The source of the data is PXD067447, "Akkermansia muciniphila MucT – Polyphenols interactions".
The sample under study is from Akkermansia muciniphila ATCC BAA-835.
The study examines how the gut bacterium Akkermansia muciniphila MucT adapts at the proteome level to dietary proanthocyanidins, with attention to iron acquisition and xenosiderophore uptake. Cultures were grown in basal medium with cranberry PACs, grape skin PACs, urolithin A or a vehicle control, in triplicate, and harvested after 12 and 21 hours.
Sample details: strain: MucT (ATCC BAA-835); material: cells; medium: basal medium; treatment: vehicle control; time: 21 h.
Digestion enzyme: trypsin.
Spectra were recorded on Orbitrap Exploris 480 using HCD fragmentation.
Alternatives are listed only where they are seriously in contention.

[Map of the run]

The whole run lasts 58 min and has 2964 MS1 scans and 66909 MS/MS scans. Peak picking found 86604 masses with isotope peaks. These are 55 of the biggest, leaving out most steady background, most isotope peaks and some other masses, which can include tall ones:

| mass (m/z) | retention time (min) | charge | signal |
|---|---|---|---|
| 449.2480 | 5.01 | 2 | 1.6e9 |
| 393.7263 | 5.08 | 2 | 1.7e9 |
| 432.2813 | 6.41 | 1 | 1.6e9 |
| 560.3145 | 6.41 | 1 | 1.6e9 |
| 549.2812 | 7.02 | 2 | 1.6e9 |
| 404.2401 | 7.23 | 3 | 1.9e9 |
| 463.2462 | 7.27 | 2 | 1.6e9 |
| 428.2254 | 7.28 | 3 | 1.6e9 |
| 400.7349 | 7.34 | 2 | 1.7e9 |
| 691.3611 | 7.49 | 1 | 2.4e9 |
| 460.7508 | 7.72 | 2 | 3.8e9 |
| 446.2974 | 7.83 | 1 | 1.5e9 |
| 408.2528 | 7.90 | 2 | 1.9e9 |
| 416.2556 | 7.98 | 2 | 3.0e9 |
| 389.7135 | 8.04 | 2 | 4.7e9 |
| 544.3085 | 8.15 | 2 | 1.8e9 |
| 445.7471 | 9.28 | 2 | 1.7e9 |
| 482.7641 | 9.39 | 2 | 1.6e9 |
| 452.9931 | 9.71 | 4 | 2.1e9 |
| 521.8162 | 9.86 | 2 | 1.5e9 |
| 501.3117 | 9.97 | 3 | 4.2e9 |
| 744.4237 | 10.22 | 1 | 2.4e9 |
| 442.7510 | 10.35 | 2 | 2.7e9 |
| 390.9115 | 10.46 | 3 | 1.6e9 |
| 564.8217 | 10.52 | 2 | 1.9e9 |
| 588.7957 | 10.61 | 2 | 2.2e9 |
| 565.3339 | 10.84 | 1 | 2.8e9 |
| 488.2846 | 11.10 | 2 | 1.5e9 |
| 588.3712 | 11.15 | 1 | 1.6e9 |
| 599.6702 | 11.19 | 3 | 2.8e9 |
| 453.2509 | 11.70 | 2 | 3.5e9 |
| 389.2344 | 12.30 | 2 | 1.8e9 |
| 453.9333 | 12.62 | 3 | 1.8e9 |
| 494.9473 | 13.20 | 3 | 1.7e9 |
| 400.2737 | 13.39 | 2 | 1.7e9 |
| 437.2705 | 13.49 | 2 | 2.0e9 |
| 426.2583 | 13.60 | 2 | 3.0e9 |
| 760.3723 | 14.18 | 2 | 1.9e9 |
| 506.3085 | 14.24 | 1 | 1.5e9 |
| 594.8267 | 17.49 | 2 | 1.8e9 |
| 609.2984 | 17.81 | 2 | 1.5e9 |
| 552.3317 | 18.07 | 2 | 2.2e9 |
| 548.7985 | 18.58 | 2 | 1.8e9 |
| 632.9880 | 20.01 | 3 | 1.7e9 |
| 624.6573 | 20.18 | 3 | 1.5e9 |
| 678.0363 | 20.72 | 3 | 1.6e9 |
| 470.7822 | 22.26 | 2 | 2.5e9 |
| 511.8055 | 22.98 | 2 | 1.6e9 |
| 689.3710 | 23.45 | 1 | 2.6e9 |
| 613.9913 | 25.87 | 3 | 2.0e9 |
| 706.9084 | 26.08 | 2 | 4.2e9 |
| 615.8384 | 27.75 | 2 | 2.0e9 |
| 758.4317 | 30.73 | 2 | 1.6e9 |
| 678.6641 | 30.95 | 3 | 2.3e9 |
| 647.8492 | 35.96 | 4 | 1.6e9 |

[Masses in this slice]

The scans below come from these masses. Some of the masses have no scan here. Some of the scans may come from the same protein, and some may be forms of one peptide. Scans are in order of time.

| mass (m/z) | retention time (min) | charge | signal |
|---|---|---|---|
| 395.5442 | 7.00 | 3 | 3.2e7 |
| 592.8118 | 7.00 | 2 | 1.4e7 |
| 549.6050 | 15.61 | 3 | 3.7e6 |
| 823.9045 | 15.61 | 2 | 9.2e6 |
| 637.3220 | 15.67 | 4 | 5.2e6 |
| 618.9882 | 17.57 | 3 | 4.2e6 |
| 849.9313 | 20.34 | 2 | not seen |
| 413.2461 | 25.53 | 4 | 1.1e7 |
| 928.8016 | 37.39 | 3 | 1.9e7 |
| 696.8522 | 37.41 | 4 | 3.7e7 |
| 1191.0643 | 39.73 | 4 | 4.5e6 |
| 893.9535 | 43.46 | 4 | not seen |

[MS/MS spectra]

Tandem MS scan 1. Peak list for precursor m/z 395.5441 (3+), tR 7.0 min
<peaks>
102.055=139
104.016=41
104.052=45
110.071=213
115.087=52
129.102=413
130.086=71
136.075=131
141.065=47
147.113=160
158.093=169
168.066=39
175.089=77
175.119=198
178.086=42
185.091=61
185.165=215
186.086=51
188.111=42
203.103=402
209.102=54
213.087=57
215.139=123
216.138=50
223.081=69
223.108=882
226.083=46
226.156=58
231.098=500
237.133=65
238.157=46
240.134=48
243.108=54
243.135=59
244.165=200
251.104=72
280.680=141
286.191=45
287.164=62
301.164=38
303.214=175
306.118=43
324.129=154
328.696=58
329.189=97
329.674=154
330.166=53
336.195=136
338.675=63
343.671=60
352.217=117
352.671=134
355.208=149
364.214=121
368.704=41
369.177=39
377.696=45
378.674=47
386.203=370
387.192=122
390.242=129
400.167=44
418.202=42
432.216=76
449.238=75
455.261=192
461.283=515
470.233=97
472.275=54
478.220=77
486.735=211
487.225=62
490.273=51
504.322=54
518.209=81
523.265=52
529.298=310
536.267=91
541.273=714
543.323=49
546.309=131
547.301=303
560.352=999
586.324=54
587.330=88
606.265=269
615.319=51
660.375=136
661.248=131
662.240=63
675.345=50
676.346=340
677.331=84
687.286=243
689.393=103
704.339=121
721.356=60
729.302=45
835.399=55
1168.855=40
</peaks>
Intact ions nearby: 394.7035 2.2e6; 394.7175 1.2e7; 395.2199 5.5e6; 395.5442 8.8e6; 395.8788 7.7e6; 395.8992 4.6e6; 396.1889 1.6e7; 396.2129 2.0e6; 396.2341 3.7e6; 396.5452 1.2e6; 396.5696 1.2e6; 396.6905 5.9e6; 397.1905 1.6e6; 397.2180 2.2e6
Sequence: LVHNHEPNPK
Assignment confidence: high
From: 2-C-methyl-D-erythritol 4-phosphate cytidylyltransferase (Amuc_0068, B2ULC4)
Ion assignments: 102.055 imm. E, 110.071 imm. H, 129.102 y1-H2O, 130.086 y1-NH3, 147.113 y1, 185.165 a2, 226.156 y2-H2O, 244.165 y2, 301.164 b5^2+, 352.671 y6-NH3^2+, 418.202 y7^2+, 455.261 y4, 478.220 y8-NH3^2+, 486.735 y8^2+, 536.267 y9^2+, 704.339 y6-NH3, 721.356 y6, 835.399 y7

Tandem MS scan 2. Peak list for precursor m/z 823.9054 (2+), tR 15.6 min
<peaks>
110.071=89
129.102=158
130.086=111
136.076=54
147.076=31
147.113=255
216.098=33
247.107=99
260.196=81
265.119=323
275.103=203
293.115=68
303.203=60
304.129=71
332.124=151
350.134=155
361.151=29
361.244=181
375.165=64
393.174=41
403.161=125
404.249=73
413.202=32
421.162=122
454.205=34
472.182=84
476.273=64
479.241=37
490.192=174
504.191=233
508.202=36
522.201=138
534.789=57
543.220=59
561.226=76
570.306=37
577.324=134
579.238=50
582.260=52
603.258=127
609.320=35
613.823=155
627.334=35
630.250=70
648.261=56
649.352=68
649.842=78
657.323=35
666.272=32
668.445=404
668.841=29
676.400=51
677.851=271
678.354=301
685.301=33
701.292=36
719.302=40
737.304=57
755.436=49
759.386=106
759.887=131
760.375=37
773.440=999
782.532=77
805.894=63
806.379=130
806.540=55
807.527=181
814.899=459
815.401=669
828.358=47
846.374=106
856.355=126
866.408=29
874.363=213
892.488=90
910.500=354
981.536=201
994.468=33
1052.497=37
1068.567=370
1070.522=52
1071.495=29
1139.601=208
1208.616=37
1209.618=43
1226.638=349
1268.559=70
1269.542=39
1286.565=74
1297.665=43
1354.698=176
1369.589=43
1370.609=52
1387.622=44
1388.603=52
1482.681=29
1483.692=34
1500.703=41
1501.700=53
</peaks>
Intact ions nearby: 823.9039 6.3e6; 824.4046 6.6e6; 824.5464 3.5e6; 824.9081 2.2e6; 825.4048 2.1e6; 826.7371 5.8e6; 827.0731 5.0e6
Sequence: EYGASASAHPVTDTLK
Assignment confidence: very high
From: 2-C-methyl-D-erythritol 4-phosphate cytidylyltransferase (Amuc_0068, B2ULC4)
Ion assignments: 110.071 imm. H, 129.102 y1-H2O, 130.086 y1-NH3, 136.076 imm. Y, 147.113 y1, 216.098 internal GAS, 260.196 y2, 265.119 a2, 275.103 b2-H2O, 293.115 b2, 332.124 b3-H2O, 350.134 b3, 361.244 y3, 403.161 b4-H2O, 413.202 internal PVTD, 476.273 y4, 490.192 b5-H2O, 508.202 b5, 534.789 y10^2+, 561.226 b6-H2O, 570.306 y11^2+, 577.324 y5, 579.238 b6, 613.823 y12^2+, 627.334 internal PVTDTL, 648.261 b7-H2O, 649.352 y13^2+, 666.272 b7, 668.841 y14-H2O^2+, 676.400 y6, 677.851 y14^2+, 678.354 y14^2+ M+1, 685.301 b14-H2O^2+, 719.302 b8-H2O, 737.304 b8, 755.436 y7-H2O, 759.386 y15^2+, 759.887 y15^2+ M+1, 773.440 y7, 814.899 p-H2O^2+, 815.401 p-NH3^2+, 846.374 a9, 856.355 b9-H2O, 874.363 b9, 892.488 y8-H2O, 910.500 y8, 981.536 y9, 1052.497 b11-H2O, 1068.567 y10, 1139.601 y11, 1208.616 y12-H2O, 1209.618 y12-NH3, 1226.638 y12, 1268.559 b13-H2O, 1286.565 b13, 1297.665 y13, 1354.698 y14, 1369.589 b14-H2O, 1387.622 b14, 1482.681 b15-H2O, 1483.692 b15-H2O M+1, 1500.703 b15, 1501.700 b15 M+1

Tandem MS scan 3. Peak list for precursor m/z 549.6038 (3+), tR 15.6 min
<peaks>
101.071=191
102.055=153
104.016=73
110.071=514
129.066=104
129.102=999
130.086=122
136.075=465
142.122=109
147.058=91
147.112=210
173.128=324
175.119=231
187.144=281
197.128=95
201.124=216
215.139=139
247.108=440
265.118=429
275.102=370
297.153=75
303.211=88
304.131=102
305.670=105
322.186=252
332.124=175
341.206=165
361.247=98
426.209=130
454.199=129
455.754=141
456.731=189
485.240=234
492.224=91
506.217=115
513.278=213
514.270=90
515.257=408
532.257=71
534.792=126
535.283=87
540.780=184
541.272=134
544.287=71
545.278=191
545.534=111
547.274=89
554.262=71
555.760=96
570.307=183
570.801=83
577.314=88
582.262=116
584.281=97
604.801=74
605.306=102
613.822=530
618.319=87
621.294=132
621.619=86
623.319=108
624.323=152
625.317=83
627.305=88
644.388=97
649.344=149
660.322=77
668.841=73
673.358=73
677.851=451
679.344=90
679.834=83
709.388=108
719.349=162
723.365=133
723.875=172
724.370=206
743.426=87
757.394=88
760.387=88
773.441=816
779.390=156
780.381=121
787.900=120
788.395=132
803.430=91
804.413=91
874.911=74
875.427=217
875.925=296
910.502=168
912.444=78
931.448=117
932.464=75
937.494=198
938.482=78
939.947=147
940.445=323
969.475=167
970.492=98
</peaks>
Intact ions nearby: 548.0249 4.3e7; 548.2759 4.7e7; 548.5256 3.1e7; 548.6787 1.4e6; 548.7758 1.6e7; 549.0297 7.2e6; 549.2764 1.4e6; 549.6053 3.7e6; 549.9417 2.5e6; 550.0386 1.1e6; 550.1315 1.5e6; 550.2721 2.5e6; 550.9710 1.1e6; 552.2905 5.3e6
Same neutral mass as scan 2, at another charge and at about the same time. The peaks in common include scan 2's y5, y7, y8, y10^2+, y11^2+, y12^2+, y13^2+ and y14^2+.
Sequence: EYGASASAHPVTDTLK
Assignment confidence: very high
From: 2-C-methyl-D-erythritol 4-phosphate cytidylyltransferase (Amuc_0068, B2ULC4)
Ion assignments: 102.055 a1, 110.071 imm. H, 129.102 y1-H2O, 130.086 y1-NH3, 136.075 imm. Y, 147.112 y1, 265.118 a2, 275.102 b2-H2O, 332.124 b3-H2O, 361.247 y3, 455.754 y8^2+, 534.792 y10^2+, 570.307 y11^2+, 577.314 y5, 605.306 y12-NH3^2+, 613.822 y12^2+, 649.344 y13^2+, 668.841 y14-H2O^2+, 677.851 y14^2+, 773.441 y7, 910.502 y8

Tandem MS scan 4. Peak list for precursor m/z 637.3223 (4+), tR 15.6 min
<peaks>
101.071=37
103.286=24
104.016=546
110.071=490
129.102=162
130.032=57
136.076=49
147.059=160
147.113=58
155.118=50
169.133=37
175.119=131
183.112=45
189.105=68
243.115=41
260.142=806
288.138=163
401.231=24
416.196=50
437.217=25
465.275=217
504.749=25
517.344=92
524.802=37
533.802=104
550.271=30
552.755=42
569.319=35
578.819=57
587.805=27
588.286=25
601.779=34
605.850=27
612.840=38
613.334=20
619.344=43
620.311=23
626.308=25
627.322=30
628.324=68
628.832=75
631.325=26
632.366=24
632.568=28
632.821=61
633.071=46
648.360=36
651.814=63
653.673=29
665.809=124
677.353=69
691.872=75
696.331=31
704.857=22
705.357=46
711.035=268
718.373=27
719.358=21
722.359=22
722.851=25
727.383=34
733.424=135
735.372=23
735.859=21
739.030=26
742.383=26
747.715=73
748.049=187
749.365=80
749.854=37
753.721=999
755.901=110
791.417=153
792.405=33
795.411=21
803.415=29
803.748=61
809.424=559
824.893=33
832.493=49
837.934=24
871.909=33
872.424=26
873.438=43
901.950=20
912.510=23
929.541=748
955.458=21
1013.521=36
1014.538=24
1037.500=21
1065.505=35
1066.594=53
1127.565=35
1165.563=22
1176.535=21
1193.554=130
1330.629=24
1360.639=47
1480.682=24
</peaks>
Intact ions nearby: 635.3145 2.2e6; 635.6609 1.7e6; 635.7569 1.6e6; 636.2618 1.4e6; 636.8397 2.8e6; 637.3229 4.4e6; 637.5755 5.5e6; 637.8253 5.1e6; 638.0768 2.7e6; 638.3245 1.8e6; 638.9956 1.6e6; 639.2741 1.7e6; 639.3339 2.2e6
Sequence: C(pam)IQTAREYGASASAHPVTDTLKR
Assignment confidence: high
From: 2-C-methyl-D-erythritol 4-phosphate cytidylyltransferase (Amuc_0068, B2ULC4)
Ion assignments: 101.071 imm. Q, 110.071 imm. H, 136.076 imm. Y, 147.059 a1, 175.119 y1, 260.142 a2, 288.138 b2, 416.196 b3, 437.217 b7^2+, 465.275 y8^2+, 517.344 y4, 524.802 y9-H2O^2+, 533.802 y9^2+, 569.319 y10^2+, 588.286 b5, 612.840 y11^2+, 632.366 y5, 632.821 p-H2O^4+, 633.071 p-NH3^4+, 648.360 y12^2+, 653.673 y18^3+, 677.353 y19^3+, 691.872 y13^2+, 696.331 b13-H2O^2+, 711.035 y20^3+, 727.383 y14^2+, 733.424 y6, 753.721 y21^3+, 755.901 y15^2+, 791.417 y22^3+, 832.493 y7, 873.438 b7, 901.950 y17^2+, 912.510 y8-NH3, 929.541 y8, 1066.594 y9, 1480.682 b14

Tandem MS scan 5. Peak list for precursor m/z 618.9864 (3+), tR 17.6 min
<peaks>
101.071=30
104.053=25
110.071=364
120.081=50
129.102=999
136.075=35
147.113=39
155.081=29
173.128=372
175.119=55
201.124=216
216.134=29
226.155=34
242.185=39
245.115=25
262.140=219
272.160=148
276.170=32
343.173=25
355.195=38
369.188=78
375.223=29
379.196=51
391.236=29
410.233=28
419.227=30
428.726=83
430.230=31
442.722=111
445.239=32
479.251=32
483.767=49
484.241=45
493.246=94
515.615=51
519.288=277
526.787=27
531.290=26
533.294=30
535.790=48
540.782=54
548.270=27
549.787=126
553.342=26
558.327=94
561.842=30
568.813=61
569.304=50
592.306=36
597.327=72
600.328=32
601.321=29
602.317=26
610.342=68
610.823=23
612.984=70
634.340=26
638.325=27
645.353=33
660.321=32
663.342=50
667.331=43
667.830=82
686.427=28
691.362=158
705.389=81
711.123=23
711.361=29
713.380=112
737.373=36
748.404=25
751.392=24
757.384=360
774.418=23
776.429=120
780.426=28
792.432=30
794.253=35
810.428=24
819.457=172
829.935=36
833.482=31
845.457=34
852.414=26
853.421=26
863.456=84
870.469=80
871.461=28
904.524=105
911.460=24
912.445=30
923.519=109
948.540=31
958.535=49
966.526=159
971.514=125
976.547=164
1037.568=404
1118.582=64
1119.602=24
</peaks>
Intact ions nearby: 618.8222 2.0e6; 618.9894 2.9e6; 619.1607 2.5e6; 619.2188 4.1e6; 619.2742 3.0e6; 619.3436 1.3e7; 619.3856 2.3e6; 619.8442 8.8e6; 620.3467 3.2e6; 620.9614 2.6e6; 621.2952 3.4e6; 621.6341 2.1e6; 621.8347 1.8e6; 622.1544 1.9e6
Sequence: RADKEHFTLPEQVER
Assignment confidence: very high
From: 2-C-methyl-D-erythritol 4-phosphate cytidylyltransferase (Amuc_0068, B2ULC4)
Ion assignments: 101.071 imm. Q, 110.071 imm. H, 120.081 imm. F, 175.119 y1, 343.173 b3, 369.188 b6^2+, 379.196 y6^2+, 442.722 b7^2+, 484.241 b8-H2O^2+, 493.246 b8^2+, 531.290 y4, 540.782 b9-H2O^2+, 549.787 b9^2+, 612.984 p-H2O^3+, 737.373 b6, 757.384 y6, 870.469 y7, 971.514 y8, 1118.582 y9
Further peaks fit a co-eluting peptide: TVAFKASSALKD/2 at m/z 619.34, with 201.124 b2, 262.140 y2, 272.160 b3, 375.223 y3, 419.227 b4, 533.294 y5, 691.362 y7, 705.389 b7, 819.457 y8, 966.526 y9, 976.547 b10, 1037.568 y10

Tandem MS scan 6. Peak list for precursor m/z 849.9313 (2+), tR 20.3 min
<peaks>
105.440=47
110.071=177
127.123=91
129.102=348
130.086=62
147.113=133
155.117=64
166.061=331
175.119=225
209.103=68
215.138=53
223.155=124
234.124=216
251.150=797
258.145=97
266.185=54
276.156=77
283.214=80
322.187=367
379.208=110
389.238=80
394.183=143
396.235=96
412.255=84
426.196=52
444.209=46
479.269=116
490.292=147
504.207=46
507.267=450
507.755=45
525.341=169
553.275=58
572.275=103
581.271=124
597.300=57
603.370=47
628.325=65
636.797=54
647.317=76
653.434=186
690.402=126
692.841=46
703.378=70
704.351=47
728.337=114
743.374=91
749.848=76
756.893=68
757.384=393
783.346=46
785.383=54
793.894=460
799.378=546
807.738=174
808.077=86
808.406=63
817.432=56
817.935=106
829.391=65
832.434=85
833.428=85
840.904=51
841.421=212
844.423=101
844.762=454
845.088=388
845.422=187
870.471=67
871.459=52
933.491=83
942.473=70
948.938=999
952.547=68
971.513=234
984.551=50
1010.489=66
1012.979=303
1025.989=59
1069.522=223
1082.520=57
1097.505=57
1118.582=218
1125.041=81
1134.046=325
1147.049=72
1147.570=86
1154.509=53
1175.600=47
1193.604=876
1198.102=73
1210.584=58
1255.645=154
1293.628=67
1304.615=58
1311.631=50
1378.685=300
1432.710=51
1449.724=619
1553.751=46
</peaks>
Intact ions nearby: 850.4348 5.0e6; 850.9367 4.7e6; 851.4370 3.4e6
Relative to scan 5, this peptide measures about 156.09 Da lighter. The peaks in common include scan 5's y1, y6, y7, y8 and y9. Shifted by that mass: scan 5's b6 to 581.271 (b5 here).
Sequence: ADKEHFTLPEQVER
Assignment confidence: very high
From: 2-C-methyl-D-erythritol 4-phosphate cytidylyltransferase (Amuc_0068, B2ULC4)
Ion assignments: 110.071 imm. H, 175.119 y1, 426.196 b4-H2O, 444.209 b4, 553.275 a5, 581.271 b5, 628.325 y10^2+, 692.841 y11^2+, 728.337 b6, 756.893 y12^2+, 757.384 y6, 829.391 b7, 841.421 p-NH3^2+, 870.471 y7, 942.473 b8, 971.513 y8, 1118.582 y9, 1255.645 y10

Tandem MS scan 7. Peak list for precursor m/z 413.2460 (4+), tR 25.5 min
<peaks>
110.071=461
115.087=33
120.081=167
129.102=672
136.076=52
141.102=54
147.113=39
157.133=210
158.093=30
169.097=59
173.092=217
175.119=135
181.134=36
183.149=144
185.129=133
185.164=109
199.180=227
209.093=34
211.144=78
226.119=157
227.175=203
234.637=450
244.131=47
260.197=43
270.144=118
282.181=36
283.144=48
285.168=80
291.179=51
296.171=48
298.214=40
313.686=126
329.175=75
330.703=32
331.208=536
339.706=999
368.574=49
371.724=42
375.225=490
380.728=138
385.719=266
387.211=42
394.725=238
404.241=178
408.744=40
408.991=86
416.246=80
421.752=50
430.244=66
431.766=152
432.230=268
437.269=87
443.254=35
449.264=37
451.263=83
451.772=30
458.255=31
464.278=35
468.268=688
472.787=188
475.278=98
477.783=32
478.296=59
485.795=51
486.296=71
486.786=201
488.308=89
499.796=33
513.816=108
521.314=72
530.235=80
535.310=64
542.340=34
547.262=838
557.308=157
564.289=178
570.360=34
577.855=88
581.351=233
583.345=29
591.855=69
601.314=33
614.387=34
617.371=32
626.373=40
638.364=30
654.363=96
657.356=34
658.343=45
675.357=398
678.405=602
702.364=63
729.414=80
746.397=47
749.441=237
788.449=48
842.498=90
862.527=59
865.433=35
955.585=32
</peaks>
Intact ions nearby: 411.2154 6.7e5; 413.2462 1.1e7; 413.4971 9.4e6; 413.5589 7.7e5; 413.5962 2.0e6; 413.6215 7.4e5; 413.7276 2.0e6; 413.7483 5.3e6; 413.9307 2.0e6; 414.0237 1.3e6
Sequence: RAGFDKLLAPLHGVR
Assignment confidence: very high
From: 2-C-methyl-D-erythritol 4-phosphate cytidylyltransferase (Amuc_0068, B2ULC4)
Ion assignments: 110.071 imm. H, 120.081 imm. F, 141.102 internal AP-CO, 157.133 internal LA-CO, 158.093 y1-NH3, 169.097 internal AP, 175.119 y1, 183.149 internal PL-CO, 185.129 internal LA, 199.180 internal LL-CO, 211.144 internal PL, 227.175 internal LL, 234.637 y4^2+, 244.131 internal DK, 282.181 internal LAP, 285.168 b3, 291.179 y5^2+, 298.214 internal LLA, 329.175 b6-H2O^2+, 331.208 y3, 339.706 y6^2+, 368.574 y10^3+, 375.225 y7^2+, 385.719 b7-H2O^2+, 394.725 b7^2+, 404.241 a4, 408.744 p-H2O^4+, 408.991 p-NH3^4+, 431.766 y8^2+, 432.230 b4, 451.263 b8^2+, 468.268 y4, 477.783 b9-H2O^2+, 486.786 b9^2+, 488.308 y9^2+, 530.235 b5-NH3, 535.310 b10^2+, 547.262 b5, 581.351 y5, 583.345 b11-NH3^2+, 591.855 b11^2+, 675.357 b6, 678.405 y6, 749.441 y7, 862.527 y8

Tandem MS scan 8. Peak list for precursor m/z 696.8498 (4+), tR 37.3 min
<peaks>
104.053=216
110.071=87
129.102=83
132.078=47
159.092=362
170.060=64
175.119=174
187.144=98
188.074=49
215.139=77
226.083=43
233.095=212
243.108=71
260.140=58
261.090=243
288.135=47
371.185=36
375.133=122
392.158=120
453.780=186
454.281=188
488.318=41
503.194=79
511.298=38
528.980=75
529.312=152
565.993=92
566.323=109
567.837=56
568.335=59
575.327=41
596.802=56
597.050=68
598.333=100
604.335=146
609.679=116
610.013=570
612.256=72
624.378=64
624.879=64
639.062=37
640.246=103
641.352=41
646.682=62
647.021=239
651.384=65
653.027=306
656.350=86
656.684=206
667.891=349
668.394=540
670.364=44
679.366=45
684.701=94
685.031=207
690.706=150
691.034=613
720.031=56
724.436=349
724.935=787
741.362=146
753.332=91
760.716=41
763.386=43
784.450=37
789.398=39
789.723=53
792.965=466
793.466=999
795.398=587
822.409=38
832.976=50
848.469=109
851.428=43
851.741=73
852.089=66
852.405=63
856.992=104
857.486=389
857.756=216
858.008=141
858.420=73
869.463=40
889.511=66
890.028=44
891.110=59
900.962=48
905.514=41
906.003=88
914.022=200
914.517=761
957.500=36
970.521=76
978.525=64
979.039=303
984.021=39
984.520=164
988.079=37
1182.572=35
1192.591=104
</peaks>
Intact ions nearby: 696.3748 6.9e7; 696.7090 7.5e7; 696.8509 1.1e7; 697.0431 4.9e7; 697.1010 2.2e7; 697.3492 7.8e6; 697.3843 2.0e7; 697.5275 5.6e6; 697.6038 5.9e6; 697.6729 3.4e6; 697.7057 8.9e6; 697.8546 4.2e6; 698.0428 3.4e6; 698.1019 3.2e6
Sequence: ITWPEDISRAEMLMELKHLRNDS
Assignment confidence: high
From: 2-C-methyl-D-erythritol 4-phosphate cytidylyltransferase (Amuc_0068, B2ULC4)
Ion assignments: 104.053 imm. M, 110.071 imm. H, 159.092 imm. W, 187.144 a2, 215.139 b2, 371.185 y6^2+, 596.802 y20^4+, 597.050 y20^4+ M+1, 720.031 y18^3+, 741.362 y6, 795.398 y20^3+, 869.463 y7, 891.110 y22^3+, 1192.591 y20^2+
Further peaks fit a co-eluting peptide: MENQHLSLLDRVYTVLR/3 at m/z 696.37, with 175.119 y1, 261.090 b2, 375.133 b3, 488.318 y4, 503.194 b4, 651.384 y5, 753.332 b6

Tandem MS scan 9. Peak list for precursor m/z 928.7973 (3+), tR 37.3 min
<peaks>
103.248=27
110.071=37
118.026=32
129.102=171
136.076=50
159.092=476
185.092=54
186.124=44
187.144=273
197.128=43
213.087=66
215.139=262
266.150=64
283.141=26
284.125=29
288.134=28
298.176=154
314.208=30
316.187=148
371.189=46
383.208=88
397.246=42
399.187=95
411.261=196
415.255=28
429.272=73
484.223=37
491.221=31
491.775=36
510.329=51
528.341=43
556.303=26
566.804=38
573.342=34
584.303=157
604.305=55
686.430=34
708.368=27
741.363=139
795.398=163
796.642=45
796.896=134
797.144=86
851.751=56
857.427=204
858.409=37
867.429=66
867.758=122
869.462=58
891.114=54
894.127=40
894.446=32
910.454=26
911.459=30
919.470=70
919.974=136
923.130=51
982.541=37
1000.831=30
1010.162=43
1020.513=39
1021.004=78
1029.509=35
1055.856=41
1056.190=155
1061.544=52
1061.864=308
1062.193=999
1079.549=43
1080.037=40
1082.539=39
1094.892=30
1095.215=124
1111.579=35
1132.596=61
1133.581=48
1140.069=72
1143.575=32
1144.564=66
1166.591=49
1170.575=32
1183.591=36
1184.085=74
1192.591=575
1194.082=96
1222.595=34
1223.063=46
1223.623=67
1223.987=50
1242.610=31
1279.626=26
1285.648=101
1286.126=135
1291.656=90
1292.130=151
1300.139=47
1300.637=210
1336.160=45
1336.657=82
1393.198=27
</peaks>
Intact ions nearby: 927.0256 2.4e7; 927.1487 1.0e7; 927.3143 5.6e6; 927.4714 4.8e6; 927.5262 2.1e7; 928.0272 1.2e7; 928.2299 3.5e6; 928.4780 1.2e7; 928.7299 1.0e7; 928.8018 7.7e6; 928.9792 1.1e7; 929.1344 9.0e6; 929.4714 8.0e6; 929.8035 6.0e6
Same neutral mass as scan 8, in a different charge state and at about the same time. Recurring here: scan 8's b2, y6, y6^2+, y7, y20^2+ and y20^3+.
Sequence: ITWPEDISRAEMLMELKHLRNDS
Assignment confidence: very high
From: 2-C-methyl-D-erythritol 4-phosphate cytidylyltransferase (Amuc_0068, B2ULC4)
Ion assignments: 110.071 imm. H, 159.092 imm. W, 187.144 a2, 197.128 b2-H2O, 215.139 b2, 371.189 y6^2+, 383.208 b3-H2O, 491.221 y4, 491.775 y8^2+, 556.303 y9^2+, 604.305 y5, 741.363 y6, 795.398 y20^3+, 857.427 y21^3+, 869.462 y7, 923.130 p-NH3^3+, 982.541 y8, 1079.549 y18^2+, 1082.539 b18-NH3^2+, 1111.579 y9, 1183.591 y20-H2O^2+, 1184.085 y20-NH3^2+, 1192.591 y20^2+, 1242.610 y10, 1285.648 y21^2+, 1336.160 y22^2+, 1336.657 y22^2+ M+1

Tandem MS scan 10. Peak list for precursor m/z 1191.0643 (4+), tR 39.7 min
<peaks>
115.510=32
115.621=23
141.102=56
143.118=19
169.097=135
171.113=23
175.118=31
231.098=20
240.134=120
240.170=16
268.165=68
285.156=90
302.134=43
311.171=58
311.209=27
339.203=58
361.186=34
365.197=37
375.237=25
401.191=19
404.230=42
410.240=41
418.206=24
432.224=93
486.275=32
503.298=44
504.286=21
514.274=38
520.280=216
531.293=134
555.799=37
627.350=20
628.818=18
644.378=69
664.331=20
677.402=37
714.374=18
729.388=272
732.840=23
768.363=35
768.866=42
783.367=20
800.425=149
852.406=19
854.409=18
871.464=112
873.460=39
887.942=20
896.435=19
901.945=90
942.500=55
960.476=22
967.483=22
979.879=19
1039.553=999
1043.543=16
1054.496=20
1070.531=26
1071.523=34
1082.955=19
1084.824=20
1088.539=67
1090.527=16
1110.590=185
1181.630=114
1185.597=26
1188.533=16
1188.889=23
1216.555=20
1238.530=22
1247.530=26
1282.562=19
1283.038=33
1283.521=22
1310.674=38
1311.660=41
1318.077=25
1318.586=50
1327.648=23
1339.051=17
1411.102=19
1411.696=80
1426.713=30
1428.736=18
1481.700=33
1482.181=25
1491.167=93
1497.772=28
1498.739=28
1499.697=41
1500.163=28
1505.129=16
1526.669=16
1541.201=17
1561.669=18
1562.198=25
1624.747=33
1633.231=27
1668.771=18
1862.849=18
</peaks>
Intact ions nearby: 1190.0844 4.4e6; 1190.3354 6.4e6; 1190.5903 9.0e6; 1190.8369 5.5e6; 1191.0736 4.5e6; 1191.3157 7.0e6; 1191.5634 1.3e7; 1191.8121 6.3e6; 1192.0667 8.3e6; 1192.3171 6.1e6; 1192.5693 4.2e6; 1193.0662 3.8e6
Sequence: unassigned

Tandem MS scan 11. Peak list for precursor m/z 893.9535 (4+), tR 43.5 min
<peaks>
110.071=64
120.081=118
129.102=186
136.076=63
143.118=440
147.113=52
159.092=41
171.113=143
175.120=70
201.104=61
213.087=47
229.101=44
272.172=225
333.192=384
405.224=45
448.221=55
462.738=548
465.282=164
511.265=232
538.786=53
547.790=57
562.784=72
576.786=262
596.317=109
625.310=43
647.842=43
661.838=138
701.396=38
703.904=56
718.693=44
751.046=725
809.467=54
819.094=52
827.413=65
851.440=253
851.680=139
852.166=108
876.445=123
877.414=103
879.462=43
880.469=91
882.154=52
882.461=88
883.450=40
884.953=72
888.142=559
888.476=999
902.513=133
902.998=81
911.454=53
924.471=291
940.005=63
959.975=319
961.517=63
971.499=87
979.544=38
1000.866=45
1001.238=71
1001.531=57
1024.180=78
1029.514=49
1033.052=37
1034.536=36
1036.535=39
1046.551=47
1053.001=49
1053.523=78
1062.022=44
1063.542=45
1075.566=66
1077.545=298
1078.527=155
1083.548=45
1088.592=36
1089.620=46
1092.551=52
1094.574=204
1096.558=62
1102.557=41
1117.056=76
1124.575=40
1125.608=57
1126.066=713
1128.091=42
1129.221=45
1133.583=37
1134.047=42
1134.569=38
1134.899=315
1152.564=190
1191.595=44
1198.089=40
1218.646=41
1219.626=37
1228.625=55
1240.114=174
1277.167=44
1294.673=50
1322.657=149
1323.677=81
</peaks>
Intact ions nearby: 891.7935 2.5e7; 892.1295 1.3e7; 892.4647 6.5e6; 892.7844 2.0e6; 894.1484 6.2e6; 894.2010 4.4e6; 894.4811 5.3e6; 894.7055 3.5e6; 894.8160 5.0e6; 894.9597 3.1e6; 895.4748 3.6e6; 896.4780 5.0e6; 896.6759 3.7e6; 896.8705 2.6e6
Sequence: AVPGFRLTHDPMPPDFSGEDYLKRLWVDWK
Assignment confidence: high
From: S-adenosylmethionine-dependent methyltransferase domain-containing protein (Amuc_1977, B2UNS4)
Ion assignments: 110.071 imm. H, 120.081 imm. F, 129.102 y1-H2O, 136.076 imm. Y, 143.118 a2, 147.113 y1, 159.092 imm. W, 171.113 b2, 333.192 y2, 448.221 y3, 538.786 b10-H2O^2+, 547.790 b10^2+, 596.317 b11^2+, 661.838 b12^2+, 703.904 y10^2+, 718.693 y17^3+, 751.046 y18^3+, 971.499 y15^2+, 979.544 b9, 1077.545 y17^2+, 1083.548 y26^3+, 1094.574 b10, 1102.557 y27^3+, 1117.056 y18-H2O^2+, 1126.066 y18^2+, 1134.899 y28^3+, 1191.595 y19^2+, 1240.114 y20^2+, 1294.673 a12, 1322.657 b12

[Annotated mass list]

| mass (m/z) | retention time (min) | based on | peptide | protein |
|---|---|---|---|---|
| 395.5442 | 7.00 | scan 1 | LVHNHEPNPK | 2-C-methyl-D-erythritol 4-phosphate cytidylyltransferase (B2ULC4) |
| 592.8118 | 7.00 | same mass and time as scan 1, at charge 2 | LVHNHEPNPK | 2-C-methyl-D-erythritol 4-phosphate cytidylyltransferase (B2ULC4) |
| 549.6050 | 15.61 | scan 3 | EYGASASAHPVTDTLK | 2-C-methyl-D-erythritol 4-phosphate cytidylyltransferase (B2ULC4) |
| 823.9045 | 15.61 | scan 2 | EYGASASAHPVTDTLK | 2-C-methyl-D-erythritol 4-phosphate cytidylyltransferase (B2ULC4) |
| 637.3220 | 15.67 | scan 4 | C(pam)IQTAREYGASASAHPVTDTLKR | 2-C-methyl-D-erythritol 4-phosphate cytidylyltransferase (B2ULC4) |
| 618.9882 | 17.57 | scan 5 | RADKEHFTLPEQVER | 2-C-methyl-D-erythritol 4-phosphate cytidylyltransferase (B2ULC4) |
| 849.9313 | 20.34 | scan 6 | ADKEHFTLPEQVER | 2-C-methyl-D-erythritol 4-phosphate cytidylyltransferase (B2ULC4) |
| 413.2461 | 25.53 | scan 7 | RAGFDKLLAPLHGVR | 2-C-methyl-D-erythritol 4-phosphate cytidylyltransferase (B2ULC4) |
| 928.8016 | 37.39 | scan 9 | ITWPEDISRAEMLMELKHLRNDS | 2-C-methyl-D-erythritol 4-phosphate cytidylyltransferase (B2ULC4) |
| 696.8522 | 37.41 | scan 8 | ITWPEDISRAEMLMELKHLRNDS | 2-C-methyl-D-erythritol 4-phosphate cytidylyltransferase (B2ULC4) |
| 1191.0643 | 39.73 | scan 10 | not assigned | - |
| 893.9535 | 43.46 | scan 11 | AVPGFRLTHDPMPPDFSGEDYLKRLWVDWK | S-adenosylmethionine-dependent methyltransferase domain-containing protein (B2UNS4) |

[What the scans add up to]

- Scans 1, 2, 3, 4, 5, 6, 7, 8 and 9: 7 peptides of 2-C-methyl-D-erythritol 4-phosphate cytidylyltransferase (Amuc_0068, B2ULC4). These scans cover residues 16-30, 116-152 and 199-231 of its 231 residues.